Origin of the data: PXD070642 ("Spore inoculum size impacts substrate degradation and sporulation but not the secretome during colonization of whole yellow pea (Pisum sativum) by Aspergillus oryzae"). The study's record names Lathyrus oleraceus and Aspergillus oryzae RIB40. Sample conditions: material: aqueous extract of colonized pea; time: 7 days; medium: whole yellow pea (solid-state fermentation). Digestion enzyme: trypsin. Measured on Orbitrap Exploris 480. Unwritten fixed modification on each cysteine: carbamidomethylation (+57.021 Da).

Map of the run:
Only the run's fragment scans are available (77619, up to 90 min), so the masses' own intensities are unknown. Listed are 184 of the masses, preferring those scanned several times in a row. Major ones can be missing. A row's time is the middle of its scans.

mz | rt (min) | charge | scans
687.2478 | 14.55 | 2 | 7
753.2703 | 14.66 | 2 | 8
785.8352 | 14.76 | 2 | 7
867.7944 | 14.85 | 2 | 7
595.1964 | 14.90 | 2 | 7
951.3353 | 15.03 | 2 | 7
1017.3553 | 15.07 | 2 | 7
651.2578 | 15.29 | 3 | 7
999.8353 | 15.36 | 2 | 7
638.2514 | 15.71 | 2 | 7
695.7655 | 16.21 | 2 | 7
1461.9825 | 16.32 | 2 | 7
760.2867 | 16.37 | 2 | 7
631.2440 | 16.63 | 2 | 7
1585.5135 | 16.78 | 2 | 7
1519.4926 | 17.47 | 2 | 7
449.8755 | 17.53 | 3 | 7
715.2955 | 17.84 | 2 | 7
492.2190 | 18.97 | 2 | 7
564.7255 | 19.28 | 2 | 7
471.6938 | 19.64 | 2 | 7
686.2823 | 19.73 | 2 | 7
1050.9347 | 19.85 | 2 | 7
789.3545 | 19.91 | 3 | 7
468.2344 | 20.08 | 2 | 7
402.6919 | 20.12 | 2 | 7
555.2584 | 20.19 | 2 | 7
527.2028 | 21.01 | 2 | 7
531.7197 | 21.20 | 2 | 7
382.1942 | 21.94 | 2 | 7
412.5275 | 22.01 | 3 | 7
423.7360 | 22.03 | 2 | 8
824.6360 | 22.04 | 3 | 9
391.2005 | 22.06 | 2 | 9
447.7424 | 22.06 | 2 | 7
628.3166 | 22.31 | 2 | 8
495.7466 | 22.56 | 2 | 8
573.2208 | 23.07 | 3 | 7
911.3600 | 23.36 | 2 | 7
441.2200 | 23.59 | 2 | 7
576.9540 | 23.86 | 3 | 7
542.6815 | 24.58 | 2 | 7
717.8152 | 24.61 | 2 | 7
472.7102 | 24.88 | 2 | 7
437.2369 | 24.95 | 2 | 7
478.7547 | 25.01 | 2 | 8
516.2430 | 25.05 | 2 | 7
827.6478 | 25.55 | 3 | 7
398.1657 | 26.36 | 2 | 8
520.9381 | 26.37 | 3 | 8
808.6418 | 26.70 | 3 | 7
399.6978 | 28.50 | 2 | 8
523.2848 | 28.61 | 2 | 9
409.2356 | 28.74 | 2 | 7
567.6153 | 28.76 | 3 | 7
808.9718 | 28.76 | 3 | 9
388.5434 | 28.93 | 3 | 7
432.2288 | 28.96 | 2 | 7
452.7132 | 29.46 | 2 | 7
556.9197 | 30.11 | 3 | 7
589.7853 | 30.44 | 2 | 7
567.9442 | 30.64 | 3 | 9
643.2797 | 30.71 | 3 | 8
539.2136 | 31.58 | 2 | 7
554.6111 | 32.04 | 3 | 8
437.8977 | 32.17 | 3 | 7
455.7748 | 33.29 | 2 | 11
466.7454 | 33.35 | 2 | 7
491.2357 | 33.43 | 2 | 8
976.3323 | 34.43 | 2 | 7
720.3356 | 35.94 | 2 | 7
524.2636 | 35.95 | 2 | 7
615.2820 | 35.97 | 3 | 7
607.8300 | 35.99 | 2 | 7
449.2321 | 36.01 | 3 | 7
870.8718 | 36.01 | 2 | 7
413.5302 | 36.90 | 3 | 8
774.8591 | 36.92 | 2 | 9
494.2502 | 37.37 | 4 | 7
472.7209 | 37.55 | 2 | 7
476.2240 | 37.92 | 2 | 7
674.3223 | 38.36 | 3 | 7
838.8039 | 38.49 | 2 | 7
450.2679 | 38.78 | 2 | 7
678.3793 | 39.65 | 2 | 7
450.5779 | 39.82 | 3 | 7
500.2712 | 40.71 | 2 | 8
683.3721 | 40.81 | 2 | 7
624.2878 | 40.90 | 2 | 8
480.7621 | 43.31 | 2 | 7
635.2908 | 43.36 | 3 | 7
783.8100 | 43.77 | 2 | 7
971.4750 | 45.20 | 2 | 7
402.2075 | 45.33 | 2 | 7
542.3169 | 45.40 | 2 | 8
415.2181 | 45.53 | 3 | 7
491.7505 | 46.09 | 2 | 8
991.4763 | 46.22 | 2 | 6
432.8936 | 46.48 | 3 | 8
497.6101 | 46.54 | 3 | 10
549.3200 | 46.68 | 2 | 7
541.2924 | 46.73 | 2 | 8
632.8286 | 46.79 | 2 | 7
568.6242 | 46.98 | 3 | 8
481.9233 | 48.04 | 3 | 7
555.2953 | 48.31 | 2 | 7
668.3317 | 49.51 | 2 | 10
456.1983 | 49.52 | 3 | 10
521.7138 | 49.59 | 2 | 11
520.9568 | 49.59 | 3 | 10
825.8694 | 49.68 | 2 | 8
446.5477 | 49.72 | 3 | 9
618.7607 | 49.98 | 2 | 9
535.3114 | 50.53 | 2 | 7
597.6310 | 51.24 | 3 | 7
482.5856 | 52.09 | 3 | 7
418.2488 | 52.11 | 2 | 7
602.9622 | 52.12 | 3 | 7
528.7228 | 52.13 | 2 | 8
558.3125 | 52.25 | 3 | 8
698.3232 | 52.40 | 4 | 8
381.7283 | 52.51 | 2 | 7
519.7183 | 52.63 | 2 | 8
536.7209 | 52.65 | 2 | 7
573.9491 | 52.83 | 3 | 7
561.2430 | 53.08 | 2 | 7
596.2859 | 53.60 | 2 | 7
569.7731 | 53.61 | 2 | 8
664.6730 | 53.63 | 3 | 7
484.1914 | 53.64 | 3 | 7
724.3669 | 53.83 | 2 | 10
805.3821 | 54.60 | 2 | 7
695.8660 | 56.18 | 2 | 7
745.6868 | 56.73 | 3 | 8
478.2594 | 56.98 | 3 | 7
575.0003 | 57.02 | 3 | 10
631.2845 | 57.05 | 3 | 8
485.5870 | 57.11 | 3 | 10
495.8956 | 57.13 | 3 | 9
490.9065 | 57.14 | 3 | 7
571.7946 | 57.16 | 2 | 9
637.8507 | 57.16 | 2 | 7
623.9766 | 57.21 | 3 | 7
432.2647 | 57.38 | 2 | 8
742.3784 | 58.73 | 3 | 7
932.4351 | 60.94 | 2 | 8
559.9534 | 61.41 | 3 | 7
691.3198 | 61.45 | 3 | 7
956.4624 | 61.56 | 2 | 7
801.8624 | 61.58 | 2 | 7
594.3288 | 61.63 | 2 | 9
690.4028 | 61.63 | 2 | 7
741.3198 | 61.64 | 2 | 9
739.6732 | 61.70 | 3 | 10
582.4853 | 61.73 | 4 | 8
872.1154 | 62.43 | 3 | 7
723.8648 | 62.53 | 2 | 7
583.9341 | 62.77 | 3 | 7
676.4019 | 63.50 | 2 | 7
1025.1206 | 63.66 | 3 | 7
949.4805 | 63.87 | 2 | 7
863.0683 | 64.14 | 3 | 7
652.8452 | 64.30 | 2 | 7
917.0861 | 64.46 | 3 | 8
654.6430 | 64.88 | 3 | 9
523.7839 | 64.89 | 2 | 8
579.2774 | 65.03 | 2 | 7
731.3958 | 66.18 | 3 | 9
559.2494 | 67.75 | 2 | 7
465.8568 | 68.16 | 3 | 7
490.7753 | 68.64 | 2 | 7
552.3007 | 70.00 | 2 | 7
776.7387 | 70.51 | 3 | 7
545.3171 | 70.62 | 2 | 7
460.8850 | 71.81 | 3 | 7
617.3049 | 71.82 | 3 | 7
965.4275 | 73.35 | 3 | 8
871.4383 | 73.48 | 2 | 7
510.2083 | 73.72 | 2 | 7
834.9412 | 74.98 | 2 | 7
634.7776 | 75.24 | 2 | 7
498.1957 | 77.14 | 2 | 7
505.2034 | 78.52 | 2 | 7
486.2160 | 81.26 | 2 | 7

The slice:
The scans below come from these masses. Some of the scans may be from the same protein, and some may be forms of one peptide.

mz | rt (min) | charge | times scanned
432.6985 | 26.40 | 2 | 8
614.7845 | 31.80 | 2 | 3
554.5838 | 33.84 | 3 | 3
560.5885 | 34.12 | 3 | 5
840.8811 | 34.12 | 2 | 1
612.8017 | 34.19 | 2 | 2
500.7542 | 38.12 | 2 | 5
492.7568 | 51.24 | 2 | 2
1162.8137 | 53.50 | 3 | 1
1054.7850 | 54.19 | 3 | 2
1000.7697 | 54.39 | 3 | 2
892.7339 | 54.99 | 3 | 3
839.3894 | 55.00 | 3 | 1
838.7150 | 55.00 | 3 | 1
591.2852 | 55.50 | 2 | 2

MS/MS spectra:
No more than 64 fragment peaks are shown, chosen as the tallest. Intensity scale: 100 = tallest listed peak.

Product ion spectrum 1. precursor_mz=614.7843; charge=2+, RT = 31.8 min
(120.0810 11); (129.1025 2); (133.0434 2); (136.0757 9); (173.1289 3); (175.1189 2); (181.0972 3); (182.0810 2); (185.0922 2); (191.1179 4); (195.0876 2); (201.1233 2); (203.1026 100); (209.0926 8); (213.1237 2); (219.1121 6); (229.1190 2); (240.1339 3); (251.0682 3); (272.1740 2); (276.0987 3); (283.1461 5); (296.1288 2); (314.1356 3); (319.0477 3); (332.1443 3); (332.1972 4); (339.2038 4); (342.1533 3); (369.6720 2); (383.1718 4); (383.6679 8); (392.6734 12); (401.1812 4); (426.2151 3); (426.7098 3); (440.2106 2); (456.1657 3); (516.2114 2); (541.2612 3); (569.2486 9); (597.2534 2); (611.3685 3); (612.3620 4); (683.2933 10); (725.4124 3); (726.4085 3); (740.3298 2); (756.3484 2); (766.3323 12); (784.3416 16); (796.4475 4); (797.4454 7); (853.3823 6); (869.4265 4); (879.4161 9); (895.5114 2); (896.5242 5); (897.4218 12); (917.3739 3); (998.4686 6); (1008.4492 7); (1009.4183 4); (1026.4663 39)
Fragment assignments: 203.1026 [y2]; 332.1443 [y3]; 195.0876 [b2]; 456.1657 [b4]; 569.2486 [b5]; 683.2933 [b6]; 342.1533 [b6²⁺]; 784.3416 [b7]; 392.6734 [b7²⁺]; 897.4218 [b8]; 1026.4663 [b9]; 185.0922 [y2-H2O]; 314.1356 [y3-H2O]; 766.3323 [b7-H2O]; 383.6679 [b7-H2O²⁺]; 879.4161 [b8-H2O]; 440.2106 [b8-H2O²⁺]; 1008.4492 [b9-H2O]; 756.3484 [a7]; 869.4265 [a8]; 998.4686 [a9]; 133.0434 [imm C(cam)]
Leading candidate: HGTCINTIEPS 0.99
Protein: Ribonuclease T2 (rntB, P10281)

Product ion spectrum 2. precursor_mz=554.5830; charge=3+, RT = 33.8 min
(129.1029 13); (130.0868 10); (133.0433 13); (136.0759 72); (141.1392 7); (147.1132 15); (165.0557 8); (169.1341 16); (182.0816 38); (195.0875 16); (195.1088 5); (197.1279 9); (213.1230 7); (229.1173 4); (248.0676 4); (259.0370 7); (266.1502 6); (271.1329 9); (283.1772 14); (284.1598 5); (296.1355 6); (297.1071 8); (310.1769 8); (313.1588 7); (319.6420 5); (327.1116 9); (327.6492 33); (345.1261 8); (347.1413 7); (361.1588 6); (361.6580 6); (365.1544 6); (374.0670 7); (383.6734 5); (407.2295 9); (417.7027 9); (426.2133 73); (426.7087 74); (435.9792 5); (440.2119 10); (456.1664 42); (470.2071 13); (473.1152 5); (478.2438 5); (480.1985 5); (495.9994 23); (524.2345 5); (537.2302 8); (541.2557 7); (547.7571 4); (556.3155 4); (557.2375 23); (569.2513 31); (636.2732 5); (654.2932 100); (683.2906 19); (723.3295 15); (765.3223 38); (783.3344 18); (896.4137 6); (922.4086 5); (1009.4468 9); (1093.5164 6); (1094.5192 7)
Compared with scan 1, this peptide measures about 433.17 Da heavier. The peaks in common include that scan's b2, b4, b5 and b6.
Fragment assignments: 147.1132 [y1]; 310.1769 [y2]; 470.2071 [y3]; 557.2375 [y4]; 654.2932 [y5]; 327.6492 [y5²⁺]; 783.3344 [y6]; 896.4137 [y7]; 195.0875 [b2]; 296.1355 [b3]; 456.1664 [b4]; 569.2513 [b5]; 683.2906 [b6]; 383.6734 [b7²⁺]; 440.2119 [b8²⁺]; 129.1029 [y1-H2O]; 130.0868 [y1-NH3]; 765.3223 [y6-H2O]; 541.2557 [a5]; 169.1341 [internal T(-h2o)I-CO]; 197.1279 [internal T(-h2o)I]; 133.0433 [imm C(cam)]; 136.0759 [imm Y]
Leading candidate: HGTCINT(-h2o)IEPSCYK 0.90
Protein: Ribonuclease T2 (rntB, P10281)

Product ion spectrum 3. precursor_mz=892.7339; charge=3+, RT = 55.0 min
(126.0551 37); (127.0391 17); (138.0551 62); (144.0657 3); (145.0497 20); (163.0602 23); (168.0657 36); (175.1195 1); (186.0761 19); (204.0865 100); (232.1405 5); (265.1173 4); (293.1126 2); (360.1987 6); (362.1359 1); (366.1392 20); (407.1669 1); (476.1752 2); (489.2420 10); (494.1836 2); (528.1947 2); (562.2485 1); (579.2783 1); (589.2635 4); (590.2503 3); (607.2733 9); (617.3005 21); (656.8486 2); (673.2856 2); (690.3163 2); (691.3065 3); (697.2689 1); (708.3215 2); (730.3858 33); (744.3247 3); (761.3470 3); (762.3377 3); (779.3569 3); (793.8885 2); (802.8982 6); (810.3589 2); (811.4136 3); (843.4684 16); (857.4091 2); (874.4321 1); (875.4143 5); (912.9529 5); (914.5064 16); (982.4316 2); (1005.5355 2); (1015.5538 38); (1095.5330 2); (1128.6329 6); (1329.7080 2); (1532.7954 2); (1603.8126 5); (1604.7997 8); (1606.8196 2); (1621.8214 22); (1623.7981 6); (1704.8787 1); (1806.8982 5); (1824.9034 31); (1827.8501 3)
Fragment assignments: 175.1195 [y1]; 232.1405 [y2]; 360.1987 [y3]; 489.2420 [y4]; 617.3005 [y5]; 730.3858 [y6]; 843.4684 [y7]; 914.5064 [y8]; 1015.5538 [y9]; 1128.6329 [y10]; 1329.7080 [y12]; 293.1126 [b2]; 494.1836 [b4]; 607.2733 [b5]; 708.3215 [b6]; 779.3569 [b7]; 656.8486 [y12-NH3²⁺]; 362.1359 [b3-H2O]; 476.1752 [b4-H2O]; 589.2635 [b5-H2O]; 590.2503 [b5-NH3]; 690.3163 [b6-H2O]; 761.3470 [b7-H2O]; 762.3377 [b7-NH3]; 874.4321 [b8-H2O]; 875.4143 [b8-NH3]; 265.1173 [a2]; 579.2783 [a5]; 138.0551 [HexNAc fragment]; 144.0657 [HexNAc fragment]; 168.0657 [HexNAc-2H2O]; 186.0761 [HexNAc-H2O]; 204.0865 [HexNAc]; 366.1392 [HexHexNAc]; 528.1947 [Hex2HexNAc]; 811.4136 [Y0²⁺]; 912.9529 [Y1²⁺]; 1621.8214 [Y0]; 1824.9034 [Y1]
Leading candidate: EYSN(HexNAc2Hex4)ITAILQEQGR 0.90
Protein: Ribonuclease T2 (rntB, P10281)

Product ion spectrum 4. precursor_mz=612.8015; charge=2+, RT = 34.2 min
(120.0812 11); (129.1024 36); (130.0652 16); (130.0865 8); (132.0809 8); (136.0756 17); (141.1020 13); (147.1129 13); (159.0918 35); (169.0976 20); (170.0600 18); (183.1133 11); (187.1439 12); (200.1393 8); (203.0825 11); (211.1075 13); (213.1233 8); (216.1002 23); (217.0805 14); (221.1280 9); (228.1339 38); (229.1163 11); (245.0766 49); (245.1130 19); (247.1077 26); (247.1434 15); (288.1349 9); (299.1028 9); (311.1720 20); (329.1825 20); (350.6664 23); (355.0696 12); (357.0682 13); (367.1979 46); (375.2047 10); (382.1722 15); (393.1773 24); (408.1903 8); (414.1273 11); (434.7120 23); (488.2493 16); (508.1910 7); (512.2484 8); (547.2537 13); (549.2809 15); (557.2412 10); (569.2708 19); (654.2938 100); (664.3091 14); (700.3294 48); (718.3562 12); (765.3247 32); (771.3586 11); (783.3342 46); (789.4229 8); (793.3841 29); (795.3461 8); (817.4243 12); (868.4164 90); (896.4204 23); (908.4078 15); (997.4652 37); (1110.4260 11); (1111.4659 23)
Against scan 2, the neutral mass is about 437.14 Da lighter. Shared peaks include scan 2's y1, y4, y5, y6 and y7.
Fragment assignments: 147.1129 [y1]; 557.2412 [y4]; 654.2938 [y5]; 783.3342 [y6]; 896.4204 [y7]; 997.4652 [y8]; 228.1339 [b2]; 329.1825 [b3]; 129.1024 [y1-H2O]; 130.0865 [y1-NH3]; 765.3247 [y6-H2O]; 547.2537 [y9-H2O²⁺]; 211.1075 [b2-NH3]; 311.1720 [b3-H2O]; 200.1393 [a2]; 136.0756 [imm Y]
Leading candidate: INTIEPSCYK 0.99
Protein: Ribonuclease T2 (rntB, P10281)

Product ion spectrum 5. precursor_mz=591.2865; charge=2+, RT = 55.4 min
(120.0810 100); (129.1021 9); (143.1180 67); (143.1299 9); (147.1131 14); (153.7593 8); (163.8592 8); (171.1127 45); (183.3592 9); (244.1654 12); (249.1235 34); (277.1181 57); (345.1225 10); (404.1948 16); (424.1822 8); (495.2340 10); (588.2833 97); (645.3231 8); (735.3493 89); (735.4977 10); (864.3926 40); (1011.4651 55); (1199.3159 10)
Fragment assignments: 147.1131 [y1]; 244.1654 [y2]; 404.1948 [y3]; 588.2833 [y5]; 735.3493 [y6]; 864.3926 [y7]; 1011.4651 [y8]; 171.1127 [b2]; 129.1021 [y1-H2O]; 424.1822 [y7-NH3²⁺]; 143.1180 [a2]; 249.1235 [internal FE-CO]; 277.1181 [internal FE]; 345.1225 [internal PSC]; 120.0810 [imm F]
Leading candidate: AVFEFPSCPK 0.99
Protein: Ribonuclease T2 (rntB, P10281)

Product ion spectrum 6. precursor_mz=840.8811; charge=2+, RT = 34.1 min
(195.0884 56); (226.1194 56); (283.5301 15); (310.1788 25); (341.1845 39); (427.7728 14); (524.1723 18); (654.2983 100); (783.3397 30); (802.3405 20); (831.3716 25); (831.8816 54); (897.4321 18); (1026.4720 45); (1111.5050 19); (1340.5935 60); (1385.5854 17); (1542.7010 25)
Fragment assignments: 310.1788 [y2]; 654.2983 [y5]; 783.3397 [y6]; 1111.5050 [y9]; 1542.7010 [y13]; 195.0884 [b2]; 897.4321 [b8]; 1026.4720 [b9]; 831.3716 [p-H2O²⁺]; 831.8816 [p-NH3²⁺]
Leading candidate: HGTCINTIEPSCYK picked at isotope +1 0.90
Protein: Ribonuclease T2 (rntB, P10281)

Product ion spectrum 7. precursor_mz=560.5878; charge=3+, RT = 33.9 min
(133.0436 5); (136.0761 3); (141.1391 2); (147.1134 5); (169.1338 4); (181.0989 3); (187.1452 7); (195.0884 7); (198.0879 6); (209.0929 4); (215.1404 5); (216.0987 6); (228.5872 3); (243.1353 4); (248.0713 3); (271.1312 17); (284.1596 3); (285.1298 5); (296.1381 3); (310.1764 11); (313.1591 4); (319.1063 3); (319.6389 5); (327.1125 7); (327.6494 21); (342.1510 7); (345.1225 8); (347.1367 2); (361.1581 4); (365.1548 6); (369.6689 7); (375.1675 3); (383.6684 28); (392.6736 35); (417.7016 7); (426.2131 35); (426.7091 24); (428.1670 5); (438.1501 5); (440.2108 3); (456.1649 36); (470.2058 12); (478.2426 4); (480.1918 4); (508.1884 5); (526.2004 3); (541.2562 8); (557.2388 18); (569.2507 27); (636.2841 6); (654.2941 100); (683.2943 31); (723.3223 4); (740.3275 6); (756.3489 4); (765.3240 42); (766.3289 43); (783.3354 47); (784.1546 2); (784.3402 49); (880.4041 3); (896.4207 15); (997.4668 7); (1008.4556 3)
Against scan 2, the neutral mass is about 18.01 Da heavier. The peaks in common include scan 2's y1, y2, y3, y4, y5, y5²⁺, y6 and y7. Shifted by that mass, divided by the ion's charge: scan 2's b7²⁺ to 392.6736.
Fragment assignments: 147.1134 [y1]; 310.1764 [y2]; 470.2058 [y3]; 557.2388 [y4]; 654.2941 [y5]; 327.6494 [y5²⁺]; 783.3354 [y6]; 896.4207 [y7]; 997.4668 [y8]; 195.0884 [b2]; 296.1381 [b3]; 456.1649 [b4]; 228.5872 [b4²⁺]; 569.2507 [b5]; 285.1298 [b5²⁺]; 683.2943 [b6]; 342.1510 [b6²⁺]; 784.3402 [b7]; 392.6736 [b7²⁺]; 636.2841 [y5-H2O]; 765.3240 [y6-H2O]; 438.1501 [b4-H2O]; 766.3289 [b7-H2O]; 383.6684 [b7-H2O²⁺]; 880.4041 [b8-NH3]; 440.2108 [b8-H2O²⁺]; 1008.4556 [b9-H2O]; 541.2562 [a5]; 756.3489 [a7]; 187.1452 [internal TI-CO]; 198.0879 [internal NT-H2O]; 215.1404 [internal TI]; 216.0987 [internal NT]; 243.1353 [internal IE]; 248.0713 [internal SC]; 319.1063 [internal GTC]; 327.1125 [internal PSC-H2O]; 345.1225 [internal PSC]; 375.1675 [internal TCI]; 508.1884 [internal PSCY]; 133.0436 [imm C(cam)]; 136.0761 [imm Y]
Leading candidate: HGTCINTIEPSCYK 0.99
Protein: Ribonuclease T2 (rntB, P10281)

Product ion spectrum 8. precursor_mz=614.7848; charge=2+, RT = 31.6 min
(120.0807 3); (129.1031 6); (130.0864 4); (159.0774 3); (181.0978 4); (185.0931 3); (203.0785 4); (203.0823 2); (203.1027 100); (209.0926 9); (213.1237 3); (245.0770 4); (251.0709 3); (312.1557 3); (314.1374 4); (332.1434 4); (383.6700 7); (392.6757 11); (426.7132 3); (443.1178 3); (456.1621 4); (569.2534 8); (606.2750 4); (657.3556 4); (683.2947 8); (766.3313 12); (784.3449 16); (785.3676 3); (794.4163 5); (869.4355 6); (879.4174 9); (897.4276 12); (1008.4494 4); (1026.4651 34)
Same precursor as scan 1 and at about the same time. Shared peaks include that scan's b5, b6, b7, b7²⁺, b8, b9, y2 and y3.
Fragment assignments: 203.1027 [y2]; 332.1434 [y3]; 456.1621 [b4]; 569.2534 [b5]; 683.2947 [b6]; 784.3449 [b7]; 392.6757 [b7²⁺]; 897.4276 [b8]; 1026.4651 [b9]; 185.0931 [y2-H2O]; 314.1374 [y3-H2O]; 766.3313 [b7-H2O]; 383.6700 [b7-H2O²⁺]; 879.4174 [b8-H2O]; 1008.4494 [b9-H2O]; 869.4355 [a8]; 606.2750 [p-NH3²⁺]; 159.0774 [internal GT]
Leading candidate: HGTCINTIEPS 0.99
Protein: Ribonuclease T2 (rntB, P10281)

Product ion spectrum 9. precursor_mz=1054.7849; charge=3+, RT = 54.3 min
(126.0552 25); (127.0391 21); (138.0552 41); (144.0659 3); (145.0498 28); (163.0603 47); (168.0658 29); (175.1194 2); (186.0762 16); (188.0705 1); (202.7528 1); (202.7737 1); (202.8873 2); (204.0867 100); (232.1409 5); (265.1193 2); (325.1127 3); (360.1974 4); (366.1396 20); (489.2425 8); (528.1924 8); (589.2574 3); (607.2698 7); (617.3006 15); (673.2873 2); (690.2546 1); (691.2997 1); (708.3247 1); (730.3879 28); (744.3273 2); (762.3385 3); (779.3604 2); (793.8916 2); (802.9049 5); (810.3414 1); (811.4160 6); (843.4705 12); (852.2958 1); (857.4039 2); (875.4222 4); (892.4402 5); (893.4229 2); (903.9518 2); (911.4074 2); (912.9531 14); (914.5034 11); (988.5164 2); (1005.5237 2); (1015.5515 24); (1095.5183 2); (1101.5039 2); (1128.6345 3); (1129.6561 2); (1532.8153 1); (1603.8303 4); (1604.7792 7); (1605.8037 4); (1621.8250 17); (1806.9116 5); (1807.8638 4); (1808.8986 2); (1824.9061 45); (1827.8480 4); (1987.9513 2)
Fragment assignments: 175.1194 [y1]; 232.1409 [y2]; 360.1974 [y3]; 489.2425 [y4]; 617.3006 [y5]; 730.3879 [y6]; 843.4705 [y7]; 914.5034 [y8]; 1015.5515 [y9]; 1128.6345 [y10]; 607.2698 [b5]; 708.3247 [b6]; 779.3604 [b7]; 892.4402 [b8]; 1005.5237 [b9]; 589.2574 [b5-H2O]; 691.2997 [b6-NH3]; 762.3385 [b7-NH3]; 875.4222 [b8-NH3]; 265.1193 [a2]; 138.0552 [HexNAc fragment]; 144.0659 [HexNAc fragment]; 168.0658 [HexNAc-2H2O]; 186.0762 [HexNAc-H2O]; 204.0867 [HexNAc]; 366.1396 [HexHexNAc]; 528.1924 [Hex2HexNAc]; 811.4160 [Y0²⁺]; 912.9531 [Y1²⁺]; 1095.5183 [Y3²⁺]; 1621.8250 [Y0]; 1824.9061 [Y1]
Leading candidate: EYSN(HexNAc2Hex7)ITAILQEQGR 0.90
Protein: Ribonuclease T2 (rntB, P10281)

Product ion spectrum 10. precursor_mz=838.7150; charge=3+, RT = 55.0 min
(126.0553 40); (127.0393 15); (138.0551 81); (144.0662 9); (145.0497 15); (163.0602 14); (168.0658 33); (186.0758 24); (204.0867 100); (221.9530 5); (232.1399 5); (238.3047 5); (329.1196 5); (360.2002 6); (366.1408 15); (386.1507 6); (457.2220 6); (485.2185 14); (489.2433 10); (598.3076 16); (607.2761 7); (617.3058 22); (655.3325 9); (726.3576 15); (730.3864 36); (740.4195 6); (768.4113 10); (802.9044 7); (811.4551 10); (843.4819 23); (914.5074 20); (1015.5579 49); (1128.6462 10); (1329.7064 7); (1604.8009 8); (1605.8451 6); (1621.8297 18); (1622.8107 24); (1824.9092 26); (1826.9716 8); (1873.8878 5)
Fragment assignments: 232.1399 [y2]; 360.2002 [y3]; 489.2433 [y4]; 617.3058 [y5]; 730.3864 [y6]; 843.4819 [y7]; 914.5074 [y8]; 1015.5579 [y9]; 1128.6462 [y10]; 1329.7064 [y12]; 607.2761 [b5]; 138.0551 [HexNAc fragment]; 144.0662 [HexNAc fragment]; 168.0658 [HexNAc-2H2O]; 186.0758 [HexNAc-H2O]; 204.0867 [HexNAc]; 366.1408 [HexHexNAc]; 1621.8297 [Y0]; 1824.9092 [Y1]
Leading candidate: EYSN(HexNAc2Hex3)ITAILQEQGR 0.90
Protein: Ribonuclease T2 (rntB, P10281)

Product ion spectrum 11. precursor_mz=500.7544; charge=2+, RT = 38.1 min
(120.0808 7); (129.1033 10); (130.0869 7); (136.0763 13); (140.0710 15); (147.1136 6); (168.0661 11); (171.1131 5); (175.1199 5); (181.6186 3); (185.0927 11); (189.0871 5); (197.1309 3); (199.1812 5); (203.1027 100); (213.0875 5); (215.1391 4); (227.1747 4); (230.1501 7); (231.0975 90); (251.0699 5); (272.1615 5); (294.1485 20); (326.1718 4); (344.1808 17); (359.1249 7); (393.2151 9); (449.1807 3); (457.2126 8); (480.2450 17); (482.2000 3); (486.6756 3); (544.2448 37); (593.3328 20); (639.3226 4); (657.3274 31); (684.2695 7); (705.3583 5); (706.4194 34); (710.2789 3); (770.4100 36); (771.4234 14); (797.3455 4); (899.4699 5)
Fragment assignments: 147.1136 [y1]; 294.1485 [y2]; 457.2126 [y3]; 544.2448 [y4]; 657.3274 [y5]; 770.4100 [y6]; 231.0975 [b2]; 344.1808 [b3]; 129.1033 [y1-H2O]; 130.0869 [y1-NH3]; 230.1501 [y2-CH4SO]; 393.2151 [y3-CH4SO]; 480.2450 [y4-CH4SO]; 593.3328 [y5-CH4SO]; 639.3226 [y5-H2O]; 213.0875 [b2-H2O]; 326.1718 [b3-H2O]; 203.1027 [a2]; 199.1812 [internal LL-CO]; 227.1747 [internal LL]; 136.0763 [imm Y]
Leading candidate: TELLSYM(ox)K 0.99
Protein: Ribonuclease T2 (rntB, P10281)

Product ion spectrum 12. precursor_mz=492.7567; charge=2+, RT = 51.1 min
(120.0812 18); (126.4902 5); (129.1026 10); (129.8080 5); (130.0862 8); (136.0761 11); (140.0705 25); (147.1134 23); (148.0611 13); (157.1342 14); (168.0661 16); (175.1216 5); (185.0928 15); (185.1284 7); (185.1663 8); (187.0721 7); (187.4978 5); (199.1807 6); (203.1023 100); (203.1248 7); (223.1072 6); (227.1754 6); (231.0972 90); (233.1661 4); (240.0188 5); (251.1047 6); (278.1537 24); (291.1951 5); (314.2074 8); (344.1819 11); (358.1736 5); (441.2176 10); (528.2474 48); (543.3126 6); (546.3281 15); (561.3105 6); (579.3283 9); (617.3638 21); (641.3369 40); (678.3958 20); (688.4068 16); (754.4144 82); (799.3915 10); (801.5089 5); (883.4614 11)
Against scan 11, this peptide measures about 16.00 Da lighter. Recurring here: that scan's b2, b3 and y1. Shifted by that mass: that scan's y2 to 278.1537, y3 to 441.2176, y4 to 528.2474, y5 to 641.3369, y6 to 754.4144.
Fragment assignments: 147.1134 [y1]; 278.1537 [y2]; 441.2176 [y3]; 528.2474 [y4]; 641.3369 [y5]; 754.4144 [y6]; 883.4614 [y7]; 231.0972 [b2]; 344.1819 [b3]; 129.1026 [y1-H2O]; 130.0862 [y1-NH3]; 203.1023 [a2]; 199.1807 [internal LL-CO]; 223.1072 [internal SY-CO]; 227.1754 [internal LL]; 251.1047 [internal SY]; 314.2074 [internal LLS]; 136.0761 [imm Y]
Leading candidate: TELLSYMK 0.99
Protein: Ribonuclease T2 (rntB, P10281)
Likely also present: QHLSIVLAAGQTIK (3+, m/z 493.63): 546.3281 [y5]; 579.3283 [b5]; 617.3638 [y6]; 678.3958 [b6]

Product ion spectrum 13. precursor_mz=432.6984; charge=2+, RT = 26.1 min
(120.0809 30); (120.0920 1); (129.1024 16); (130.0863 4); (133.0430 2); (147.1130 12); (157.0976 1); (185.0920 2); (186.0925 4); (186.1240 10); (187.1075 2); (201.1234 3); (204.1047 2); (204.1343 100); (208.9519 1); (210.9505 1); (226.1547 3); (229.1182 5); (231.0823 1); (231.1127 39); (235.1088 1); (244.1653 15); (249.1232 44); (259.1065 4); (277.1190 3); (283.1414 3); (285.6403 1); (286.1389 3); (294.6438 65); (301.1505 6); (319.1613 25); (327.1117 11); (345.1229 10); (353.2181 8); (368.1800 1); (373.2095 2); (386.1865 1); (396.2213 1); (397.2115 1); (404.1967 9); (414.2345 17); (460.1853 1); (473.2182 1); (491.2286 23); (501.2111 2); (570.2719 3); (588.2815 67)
Against scan 5, the neutral mass is about 317.18 Da lighter. The peaks in common include that scan's y1, y2, y3 and y5.
Fragment assignments: 147.1130 [y1]; 244.1653 [y2]; 404.1967 [y3]; 491.2286 [y4]; 588.2815 [y5]; 294.6438 [y5²⁺]; 368.1800 [y6²⁺]; 277.1190 [b2]; 129.1024 [y1-H2O]; 130.0863 [y1-NH3]; 226.1547 [y2-H2O]; 386.1865 [y3-H2O]; 473.2182 [y4-H2O]; 570.2719 [y5-H2O]; 285.6403 [y5-H2O²⁺]; 259.1065 [b2-H2O]; 249.1232 [a2]; 157.0976 [internal PS-CO]; 185.0920 [internal PS]; 327.1117 [internal PSC-H2O]; 345.1229 [internal PSC]; 120.0809 [imm F]; 133.0430 [imm C(cam)]
Leading candidate: EFPSCPK 0.99
Protein: Ribonuclease T2 (rntB, P10281)

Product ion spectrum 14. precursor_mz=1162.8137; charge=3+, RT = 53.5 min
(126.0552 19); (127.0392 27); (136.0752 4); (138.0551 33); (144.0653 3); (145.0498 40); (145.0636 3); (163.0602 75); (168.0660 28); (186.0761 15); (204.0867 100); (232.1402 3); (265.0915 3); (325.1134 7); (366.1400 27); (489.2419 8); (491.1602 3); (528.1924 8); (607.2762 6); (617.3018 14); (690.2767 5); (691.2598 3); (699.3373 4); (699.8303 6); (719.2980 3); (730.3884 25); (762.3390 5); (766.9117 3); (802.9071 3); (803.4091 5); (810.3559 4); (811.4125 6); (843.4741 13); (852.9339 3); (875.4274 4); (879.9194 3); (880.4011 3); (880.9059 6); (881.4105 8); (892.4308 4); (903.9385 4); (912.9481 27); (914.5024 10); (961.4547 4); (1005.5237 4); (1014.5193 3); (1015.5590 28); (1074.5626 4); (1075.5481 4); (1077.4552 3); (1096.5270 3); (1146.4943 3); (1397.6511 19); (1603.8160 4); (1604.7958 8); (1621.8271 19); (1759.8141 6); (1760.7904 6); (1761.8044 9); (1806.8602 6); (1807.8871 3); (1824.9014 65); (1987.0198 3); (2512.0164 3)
Fragment assignments: 232.1402 [y2]; 489.2419 [y4]; 617.3018 [y5]; 730.3884 [y6]; 843.4741 [y7]; 914.5024 [y8]; 1015.5590 [y9]; 607.2762 [b5]; 892.4308 [b8]; 1005.5237 [b9]; 762.3390 [b7-NH3]; 875.4274 [b8-NH3]; 138.0551 [HexNAc fragment]; 144.0653 [HexNAc fragment]; 168.0660 [HexNAc-2H2O]; 186.0761 [HexNAc-H2O]; 204.0867 [HexNAc]; 366.1400 [HexHexNAc]; 528.1924 [Hex2HexNAc]; 811.4125 [Y0²⁺]; 912.9481 [Y1²⁺]; 1621.8271 [Y0]; 1824.9014 [Y1]; 136.0752 [imm Y]
Leading candidate: EYSNITAILQEQGR plus an N-glycan near 1865 Da; its composition is open 0.90
Protein: Ribonuclease T2 (rntB, P10281)

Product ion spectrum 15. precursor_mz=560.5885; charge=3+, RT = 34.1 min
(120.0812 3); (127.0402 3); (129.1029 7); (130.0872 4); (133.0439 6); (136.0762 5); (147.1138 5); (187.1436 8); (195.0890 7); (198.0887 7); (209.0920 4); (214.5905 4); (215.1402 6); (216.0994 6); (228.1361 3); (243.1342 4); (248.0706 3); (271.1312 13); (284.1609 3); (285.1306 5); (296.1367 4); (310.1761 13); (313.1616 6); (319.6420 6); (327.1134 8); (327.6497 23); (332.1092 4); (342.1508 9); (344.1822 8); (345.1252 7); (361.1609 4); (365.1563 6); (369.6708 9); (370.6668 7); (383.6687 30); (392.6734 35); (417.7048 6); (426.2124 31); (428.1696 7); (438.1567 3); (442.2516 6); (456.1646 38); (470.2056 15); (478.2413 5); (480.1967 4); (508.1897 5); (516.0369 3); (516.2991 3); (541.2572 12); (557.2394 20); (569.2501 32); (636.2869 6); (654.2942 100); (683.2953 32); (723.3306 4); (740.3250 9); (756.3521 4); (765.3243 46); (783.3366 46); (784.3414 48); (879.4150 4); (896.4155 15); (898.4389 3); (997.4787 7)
Same precursor as scan 7 and at about the same time. The peaks in common include that scan's y2, y3, y4, y5, y5²⁺, y6, y7 and y8.
Fragment assignments: 147.1138 [y1]; 310.1761 [y2]; 470.2056 [y3]; 557.2394 [y4]; 654.2942 [y5]; 327.6497 [y5²⁺]; 783.3366 [y6]; 896.4155 [y7]; 997.4787 [y8]; 195.0890 [b2]; 296.1367 [b3]; 456.1646 [b4]; 569.2501 [b5]; 285.1306 [b5²⁺]; 683.2953 [b6]; 342.1508 [b6²⁺]; 784.3414 [b7]; 392.6734 [b7²⁺]; 129.1029 [y1-H2O]; 130.0872 [y1-NH3]; 636.2869 [y5-H2O]; 765.3243 [y6-H2O]; 438.1567 [b4-H2O]; 383.6687 [b7-H2O²⁺]; 879.4150 [b8-H2O]; 428.1696 [a4]; 541.2572 [a5]; 756.3521 [a7]; 187.1436 [internal TI-CO]; 198.0887 [internal NT-H2O]; 215.1402 [internal TI]; 216.0994 [internal NT]; 228.1361 [internal IN]; 243.1342 [internal IE]; 248.0706 [internal SC]; 327.1134 [internal PSC-H2O]; 344.1822 [internal TIE]; 345.1252 [internal PSC]; 508.1897 [internal PSCY]; 133.0439 [imm C(cam)]; 136.0762 [imm Y]
Leading candidate: HGTCINTIEPSCYK 0.99
Protein: Ribonuclease T2 (rntB, P10281)

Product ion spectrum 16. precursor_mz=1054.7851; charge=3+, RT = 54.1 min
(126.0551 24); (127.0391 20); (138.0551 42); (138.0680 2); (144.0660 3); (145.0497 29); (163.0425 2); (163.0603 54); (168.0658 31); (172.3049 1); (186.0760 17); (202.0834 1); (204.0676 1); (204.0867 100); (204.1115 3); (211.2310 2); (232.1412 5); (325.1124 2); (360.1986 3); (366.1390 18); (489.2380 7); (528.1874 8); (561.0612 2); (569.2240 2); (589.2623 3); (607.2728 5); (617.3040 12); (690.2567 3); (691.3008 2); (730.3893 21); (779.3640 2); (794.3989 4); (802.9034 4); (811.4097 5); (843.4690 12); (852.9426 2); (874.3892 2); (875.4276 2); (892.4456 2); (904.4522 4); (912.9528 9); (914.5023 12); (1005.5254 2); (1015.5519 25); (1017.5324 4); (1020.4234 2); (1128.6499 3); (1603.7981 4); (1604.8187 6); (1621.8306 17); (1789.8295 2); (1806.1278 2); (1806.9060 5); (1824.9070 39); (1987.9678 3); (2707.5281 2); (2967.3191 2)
Fragment assignments: 232.1412 [y2]; 360.1986 [y3]; 489.2380 [y4]; 617.3040 [y5]; 730.3893 [y6]; 843.4690 [y7]; 914.5023 [y8]; 1015.5519 [y9]; 1128.6499 [y10]; 607.2728 [b5]; 779.3640 [b7]; 892.4456 [b8]; 1005.5254 [b9]; 589.2623 [b5-H2O]; 691.3008 [b6-NH3]; 875.4276 [b8-NH3]; 138.0551 [HexNAc fragment]; 144.0660 [HexNAc fragment]; 168.0658 [HexNAc-2H2O]; 186.0760 [HexNAc-H2O]; 204.0867 [HexNAc]; 366.1390 [HexHexNAc]; 528.1874 [Hex2HexNAc]; 811.4097 [Y0²⁺]; 912.9528 [Y1²⁺]; 1621.8306 [Y0]; 1824.9070 [Y1]; 202.0834 [internal SN]
Leading candidate: EYSN(HexNAc2Hex7)ITAILQEQGR 0.90
Protein: Ribonuclease T2 (rntB, P10281)

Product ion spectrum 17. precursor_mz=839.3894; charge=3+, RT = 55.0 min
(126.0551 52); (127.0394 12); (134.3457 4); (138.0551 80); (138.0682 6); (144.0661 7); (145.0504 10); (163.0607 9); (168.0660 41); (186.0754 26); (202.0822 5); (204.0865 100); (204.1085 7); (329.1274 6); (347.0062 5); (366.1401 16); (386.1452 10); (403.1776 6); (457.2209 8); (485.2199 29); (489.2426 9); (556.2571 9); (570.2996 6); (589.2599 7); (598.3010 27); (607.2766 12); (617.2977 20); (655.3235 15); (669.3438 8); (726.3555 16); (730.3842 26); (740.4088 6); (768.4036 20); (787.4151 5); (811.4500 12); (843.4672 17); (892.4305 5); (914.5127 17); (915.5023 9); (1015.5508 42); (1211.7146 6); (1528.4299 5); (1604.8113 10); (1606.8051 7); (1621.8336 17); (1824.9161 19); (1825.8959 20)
Fragment assignments: 489.2426 [y4]; 617.2977 [y5]; 730.3842 [y6]; 843.4672 [y7]; 914.5127 [y8]; 1015.5508 [y9]; 607.2766 [b5]; 892.4305 [b8]; 589.2599 [b5-H2O]; 138.0551 [HexNAc fragment]; 144.0661 [HexNAc fragment]; 168.0660 [HexNAc-2H2O]; 186.0754 [HexNAc-H2O]; 204.0865 [HexNAc]; 366.1401 [HexHexNAc]; 1621.8336 [Y0]; 1824.9161 [Y1]; 202.0822 [internal SN]
Leading candidate: EYSN(HexNAc2Hex3)ITAILQEQGR picked at isotope +2 0.90
Protein: Ribonuclease T2 (rntB, P10281)

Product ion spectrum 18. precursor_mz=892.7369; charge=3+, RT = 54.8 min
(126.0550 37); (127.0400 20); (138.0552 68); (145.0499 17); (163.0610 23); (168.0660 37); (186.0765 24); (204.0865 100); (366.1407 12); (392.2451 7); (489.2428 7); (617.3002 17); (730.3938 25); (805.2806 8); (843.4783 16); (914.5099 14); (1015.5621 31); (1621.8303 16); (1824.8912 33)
Fragment assignments: 489.2428 [y4]; 617.3002 [y5]; 730.3938 [y6]; 843.4783 [y7]; 914.5099 [y8]; 1015.5621 [y9]; 138.0552 [HexNAc fragment]; 168.0660 [HexNAc-2H2O]; 186.0765 [HexNAc-H2O]; 204.0865 [HexNAc]; 366.1407 [HexHexNAc]; 1621.8303 [Y0]; 1824.8912 [Y1]
Leading candidate: EYSN(HexNAc2Hex4)ITAILQEQGR 0.90
Protein: Ribonuclease T2 (rntB, P10281)

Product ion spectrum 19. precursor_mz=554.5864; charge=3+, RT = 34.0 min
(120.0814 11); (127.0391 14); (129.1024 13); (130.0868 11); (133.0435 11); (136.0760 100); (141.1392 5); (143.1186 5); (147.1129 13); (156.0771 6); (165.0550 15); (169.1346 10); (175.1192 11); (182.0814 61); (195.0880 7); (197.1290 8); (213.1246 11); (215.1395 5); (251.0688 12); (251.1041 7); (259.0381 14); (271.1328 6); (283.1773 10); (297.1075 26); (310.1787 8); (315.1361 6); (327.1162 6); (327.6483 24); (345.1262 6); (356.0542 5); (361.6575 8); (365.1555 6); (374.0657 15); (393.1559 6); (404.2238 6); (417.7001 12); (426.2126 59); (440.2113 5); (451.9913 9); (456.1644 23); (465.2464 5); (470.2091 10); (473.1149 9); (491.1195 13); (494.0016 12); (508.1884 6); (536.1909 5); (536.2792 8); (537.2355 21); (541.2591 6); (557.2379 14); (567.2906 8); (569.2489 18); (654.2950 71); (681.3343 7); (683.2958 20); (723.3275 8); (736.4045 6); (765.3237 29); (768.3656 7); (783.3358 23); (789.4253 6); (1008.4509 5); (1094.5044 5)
The same precursor as scan 2 and at about the same time. Recurring here: scan 2's b8²⁺, y1, y2, y3, y4, y5, y5²⁺ and y6.
Fragment assignments: 147.1129 [y1]; 310.1787 [y2]; 470.2091 [y3]; 557.2379 [y4]; 654.2950 [y5]; 327.6483 [y5²⁺]; 783.3358 [y6]; 195.0880 [b2]; 456.1644 [b4]; 569.2489 [b5]; 683.2958 [b6]; 440.2113 [b8²⁺]; 1008.4509 [b9]; 129.1024 [y1-H2O]; 130.0868 [y1-NH3]; 765.3237 [y6-H2O]; 541.2591 [a5]; 169.1346 [internal T(-h2o)I-CO]; 197.1290 [internal T(-h2o)I]; 345.1262 [internal PSC]; 508.1884 [internal PSCY]; 133.0435 [imm C(cam)]; 136.0760 [imm Y]
Leading candidate: HGTCINT(-h2o)IEPSCYK 0.85; alternatively another sequence or form 0.15
Protein: Ribonuclease T2 (rntB, P10281)

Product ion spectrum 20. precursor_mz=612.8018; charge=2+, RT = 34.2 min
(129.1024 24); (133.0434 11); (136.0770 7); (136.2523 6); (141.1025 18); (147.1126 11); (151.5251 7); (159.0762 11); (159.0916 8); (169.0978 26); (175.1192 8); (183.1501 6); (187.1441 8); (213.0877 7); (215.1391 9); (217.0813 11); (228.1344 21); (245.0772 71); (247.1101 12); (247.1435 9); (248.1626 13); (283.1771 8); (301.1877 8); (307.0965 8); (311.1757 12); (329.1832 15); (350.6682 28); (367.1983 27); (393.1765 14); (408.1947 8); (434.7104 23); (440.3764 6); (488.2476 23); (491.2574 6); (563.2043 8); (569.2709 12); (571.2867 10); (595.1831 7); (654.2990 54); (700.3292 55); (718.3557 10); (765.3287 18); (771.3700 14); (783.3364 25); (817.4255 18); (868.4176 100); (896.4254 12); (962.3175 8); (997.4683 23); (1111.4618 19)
The same precursor as scan 4 and at about the same time. Shared peaks include that scan's b2, b3, y1, y5, y6, y7 and y8.
Fragment assignments: 147.1126 [y1]; 654.2990 [y5]; 783.3364 [y6]; 896.4254 [y7]; 997.4683 [y8]; 228.1344 [b2]; 329.1832 [b3]; 129.1024 [y1-H2O]; 765.3287 [y6-H2O]; 311.1757 [b3-H2O]; 301.1877 [a3]; 133.0434 [imm C(cam)]; 136.0770 [imm Y]
Leading candidate: INTIEPSCYK 0.99
Protein: Ribonuclease T2 (rntB, P10281)

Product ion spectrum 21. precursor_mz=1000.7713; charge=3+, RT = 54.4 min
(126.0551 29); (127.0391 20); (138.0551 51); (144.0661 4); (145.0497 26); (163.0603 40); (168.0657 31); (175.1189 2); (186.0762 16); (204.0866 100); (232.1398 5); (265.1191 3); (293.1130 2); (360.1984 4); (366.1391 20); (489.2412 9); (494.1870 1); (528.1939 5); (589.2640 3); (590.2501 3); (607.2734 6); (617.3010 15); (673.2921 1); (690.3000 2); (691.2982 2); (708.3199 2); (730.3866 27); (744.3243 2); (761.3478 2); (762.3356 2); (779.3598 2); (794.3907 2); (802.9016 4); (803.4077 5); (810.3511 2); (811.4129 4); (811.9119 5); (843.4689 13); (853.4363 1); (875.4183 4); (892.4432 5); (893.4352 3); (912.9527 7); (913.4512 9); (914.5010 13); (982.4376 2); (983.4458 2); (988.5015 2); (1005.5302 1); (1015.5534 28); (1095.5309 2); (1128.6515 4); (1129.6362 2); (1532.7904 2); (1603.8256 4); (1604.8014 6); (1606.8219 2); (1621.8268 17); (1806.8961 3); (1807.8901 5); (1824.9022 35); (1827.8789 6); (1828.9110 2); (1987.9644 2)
Fragment assignments: 175.1189 [y1]; 232.1398 [y2]; 360.1984 [y3]; 489.2412 [y4]; 617.3010 [y5]; 730.3866 [y6]; 843.4689 [y7]; 914.5010 [y8]; 1015.5534 [y9]; 1128.6515 [y10]; 293.1130 [b2]; 494.1870 [b4]; 607.2734 [b5]; 708.3199 [b6]; 779.3598 [b7]; 892.4432 [b8]; 1005.5302 [b9]; 589.2640 [b5-H2O]; 590.2501 [b5-NH3]; 690.3000 [b6-H2O]; 691.2982 [b6-NH3]; 761.3478 [b7-H2O]; 762.3356 [b7-NH3]; 875.4183 [b8-NH3]; 988.5015 [b9-NH3]; 265.1191 [a2]; 138.0551 [HexNAc fragment]; 144.0661 [HexNAc fragment]; 168.0657 [HexNAc-2H2O]; 186.0762 [HexNAc-H2O]; 204.0866 [HexNAc]; 366.1391 [HexHexNAc]; 528.1939 [Hex2HexNAc]; 811.4129 [Y0²⁺]; 912.9527 [Y1²⁺]; 1095.5309 [Y3²⁺]; 1621.8268 [Y0]; 1824.9022 [Y1]; 811.9119 [Y0²⁺ iso1]; 913.4512 [Y1²⁺ iso1]
Leading candidate: EYSN(HexNAc2Hex6)ITAILQEQGR 0.90
Protein: Ribonuclease T2 (rntB, P10281)

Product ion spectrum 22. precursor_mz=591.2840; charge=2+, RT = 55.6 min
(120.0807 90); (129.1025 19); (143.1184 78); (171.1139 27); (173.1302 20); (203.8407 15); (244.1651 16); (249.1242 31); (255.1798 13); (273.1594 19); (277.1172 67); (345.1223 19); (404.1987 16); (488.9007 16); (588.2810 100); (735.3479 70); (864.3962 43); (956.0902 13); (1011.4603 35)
The same precursor as scan 5 and at about the same time. Recurring here: scan 5's b2, y2, y3, y5, y6, y7 and y8.
Fragment assignments: 244.1651 [y2]; 404.1987 [y3]; 588.2810 [y5]; 735.3479 [y6]; 864.3962 [y7]; 1011.4603 [y8]; 171.1139 [b2]; 129.1025 [y1-H2O]; 143.1184 [a2]; 249.1242 [internal FE-CO]; 277.1172 [internal FE]; 345.1223 [internal PSC]; 120.0807 [imm F]
Leading candidate: AVFEFPSCPK 0.99
Protein: Ribonuclease T2 (rntB, P10281)

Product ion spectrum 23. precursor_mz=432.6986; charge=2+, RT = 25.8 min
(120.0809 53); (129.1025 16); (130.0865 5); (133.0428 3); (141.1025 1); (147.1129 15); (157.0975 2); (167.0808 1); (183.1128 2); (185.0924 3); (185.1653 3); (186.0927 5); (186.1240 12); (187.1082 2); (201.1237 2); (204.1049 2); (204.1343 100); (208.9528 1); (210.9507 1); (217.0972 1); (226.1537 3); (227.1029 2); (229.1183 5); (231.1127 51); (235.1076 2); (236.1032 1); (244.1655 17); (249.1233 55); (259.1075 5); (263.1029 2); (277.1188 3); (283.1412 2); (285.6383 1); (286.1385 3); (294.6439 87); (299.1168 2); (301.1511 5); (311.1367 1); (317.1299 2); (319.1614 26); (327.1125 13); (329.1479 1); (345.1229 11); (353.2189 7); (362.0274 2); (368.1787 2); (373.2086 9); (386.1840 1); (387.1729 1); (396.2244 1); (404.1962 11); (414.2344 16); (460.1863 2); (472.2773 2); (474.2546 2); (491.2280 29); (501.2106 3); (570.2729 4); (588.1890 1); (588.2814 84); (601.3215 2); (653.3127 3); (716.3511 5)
Same precursor as scan 13 and at about the same time. Recurring here: scan 13's b2, y1, y2, y3, y4, y5, y5²⁺ and y6²⁺.
Fragment assignments: 147.1129 [y1]; 244.1655 [y2]; 404.1962 [y3]; 491.2280 [y4]; 588.2814 [y5]; 294.6439 [y5²⁺]; 368.1787 [y6²⁺]; 277.1188 [b2]; 129.1025 [y1-H2O]; 130.0865 [y1-NH3]; 226.1537 [y2-H2O]; 386.1840 [y3-H2O]; 387.1729 [y3-NH3]; 570.2729 [y5-H2O]; 285.6383 [y5-H2O²⁺]; 259.1075 [b2-H2O]; 249.1233 [a2]; 157.0975 [internal PS-CO]; 167.0808 [internal PS-H2O]; 185.0924 [internal PS]; 327.1125 [internal PSC-H2O]; 345.1229 [internal PSC]; 120.0809 [imm F]; 133.0428 [imm C(cam)]
Leading candidate: EFPSCPK 0.99
Protein: Ribonuclease T2 (rntB, P10281)

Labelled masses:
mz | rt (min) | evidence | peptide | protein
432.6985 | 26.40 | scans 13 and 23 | EFPSCPK | rntB
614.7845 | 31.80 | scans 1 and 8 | HGTCINTIEPS | rntB
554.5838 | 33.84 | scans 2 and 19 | HGTCINT(-h2o)IEPSCYK | rntB
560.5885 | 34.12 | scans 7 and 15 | HGTCINTIEPSCYK | rntB
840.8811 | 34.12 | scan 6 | HGTCINTIEPSCYK picked at isotope +1 | rntB
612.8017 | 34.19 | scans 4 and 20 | INTIEPSCYK | rntB
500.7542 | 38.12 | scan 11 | TELLSYM(ox)K | rntB
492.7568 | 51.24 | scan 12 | TELLSYMK | rntB
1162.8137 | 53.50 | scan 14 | EYSNITAILQEQGR plus an N-glycan near 1865 Da; its composition is open | rntB
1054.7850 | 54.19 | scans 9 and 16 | EYSN(HexNAc2Hex7)ITAILQEQGR | rntB
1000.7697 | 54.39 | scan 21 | EYSN(HexNAc2Hex6)ITAILQEQGR | rntB
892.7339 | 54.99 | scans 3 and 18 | EYSN(HexNAc2Hex4)ITAILQEQGR | rntB
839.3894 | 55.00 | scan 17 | EYSN(HexNAc2Hex3)ITAILQEQGR picked at isotope +2 | rntB
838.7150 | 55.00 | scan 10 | EYSN(HexNAc2Hex3)ITAILQEQGR | rntB
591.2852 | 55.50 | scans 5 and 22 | AVFEFPSCPK | rntB

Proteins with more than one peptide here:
- Scans 1, 2, 3, 4, 5, 6, 7, 8, 9, 10, 11, 12, 13, 14, 15, 16, 17, 18, 19, 20, 21, 22 and 23: 7 peptides of Ribonuclease T2 (rntB, P10281). These scans cover residues 15-24, 90-111 and 132-145 of its 276 residues.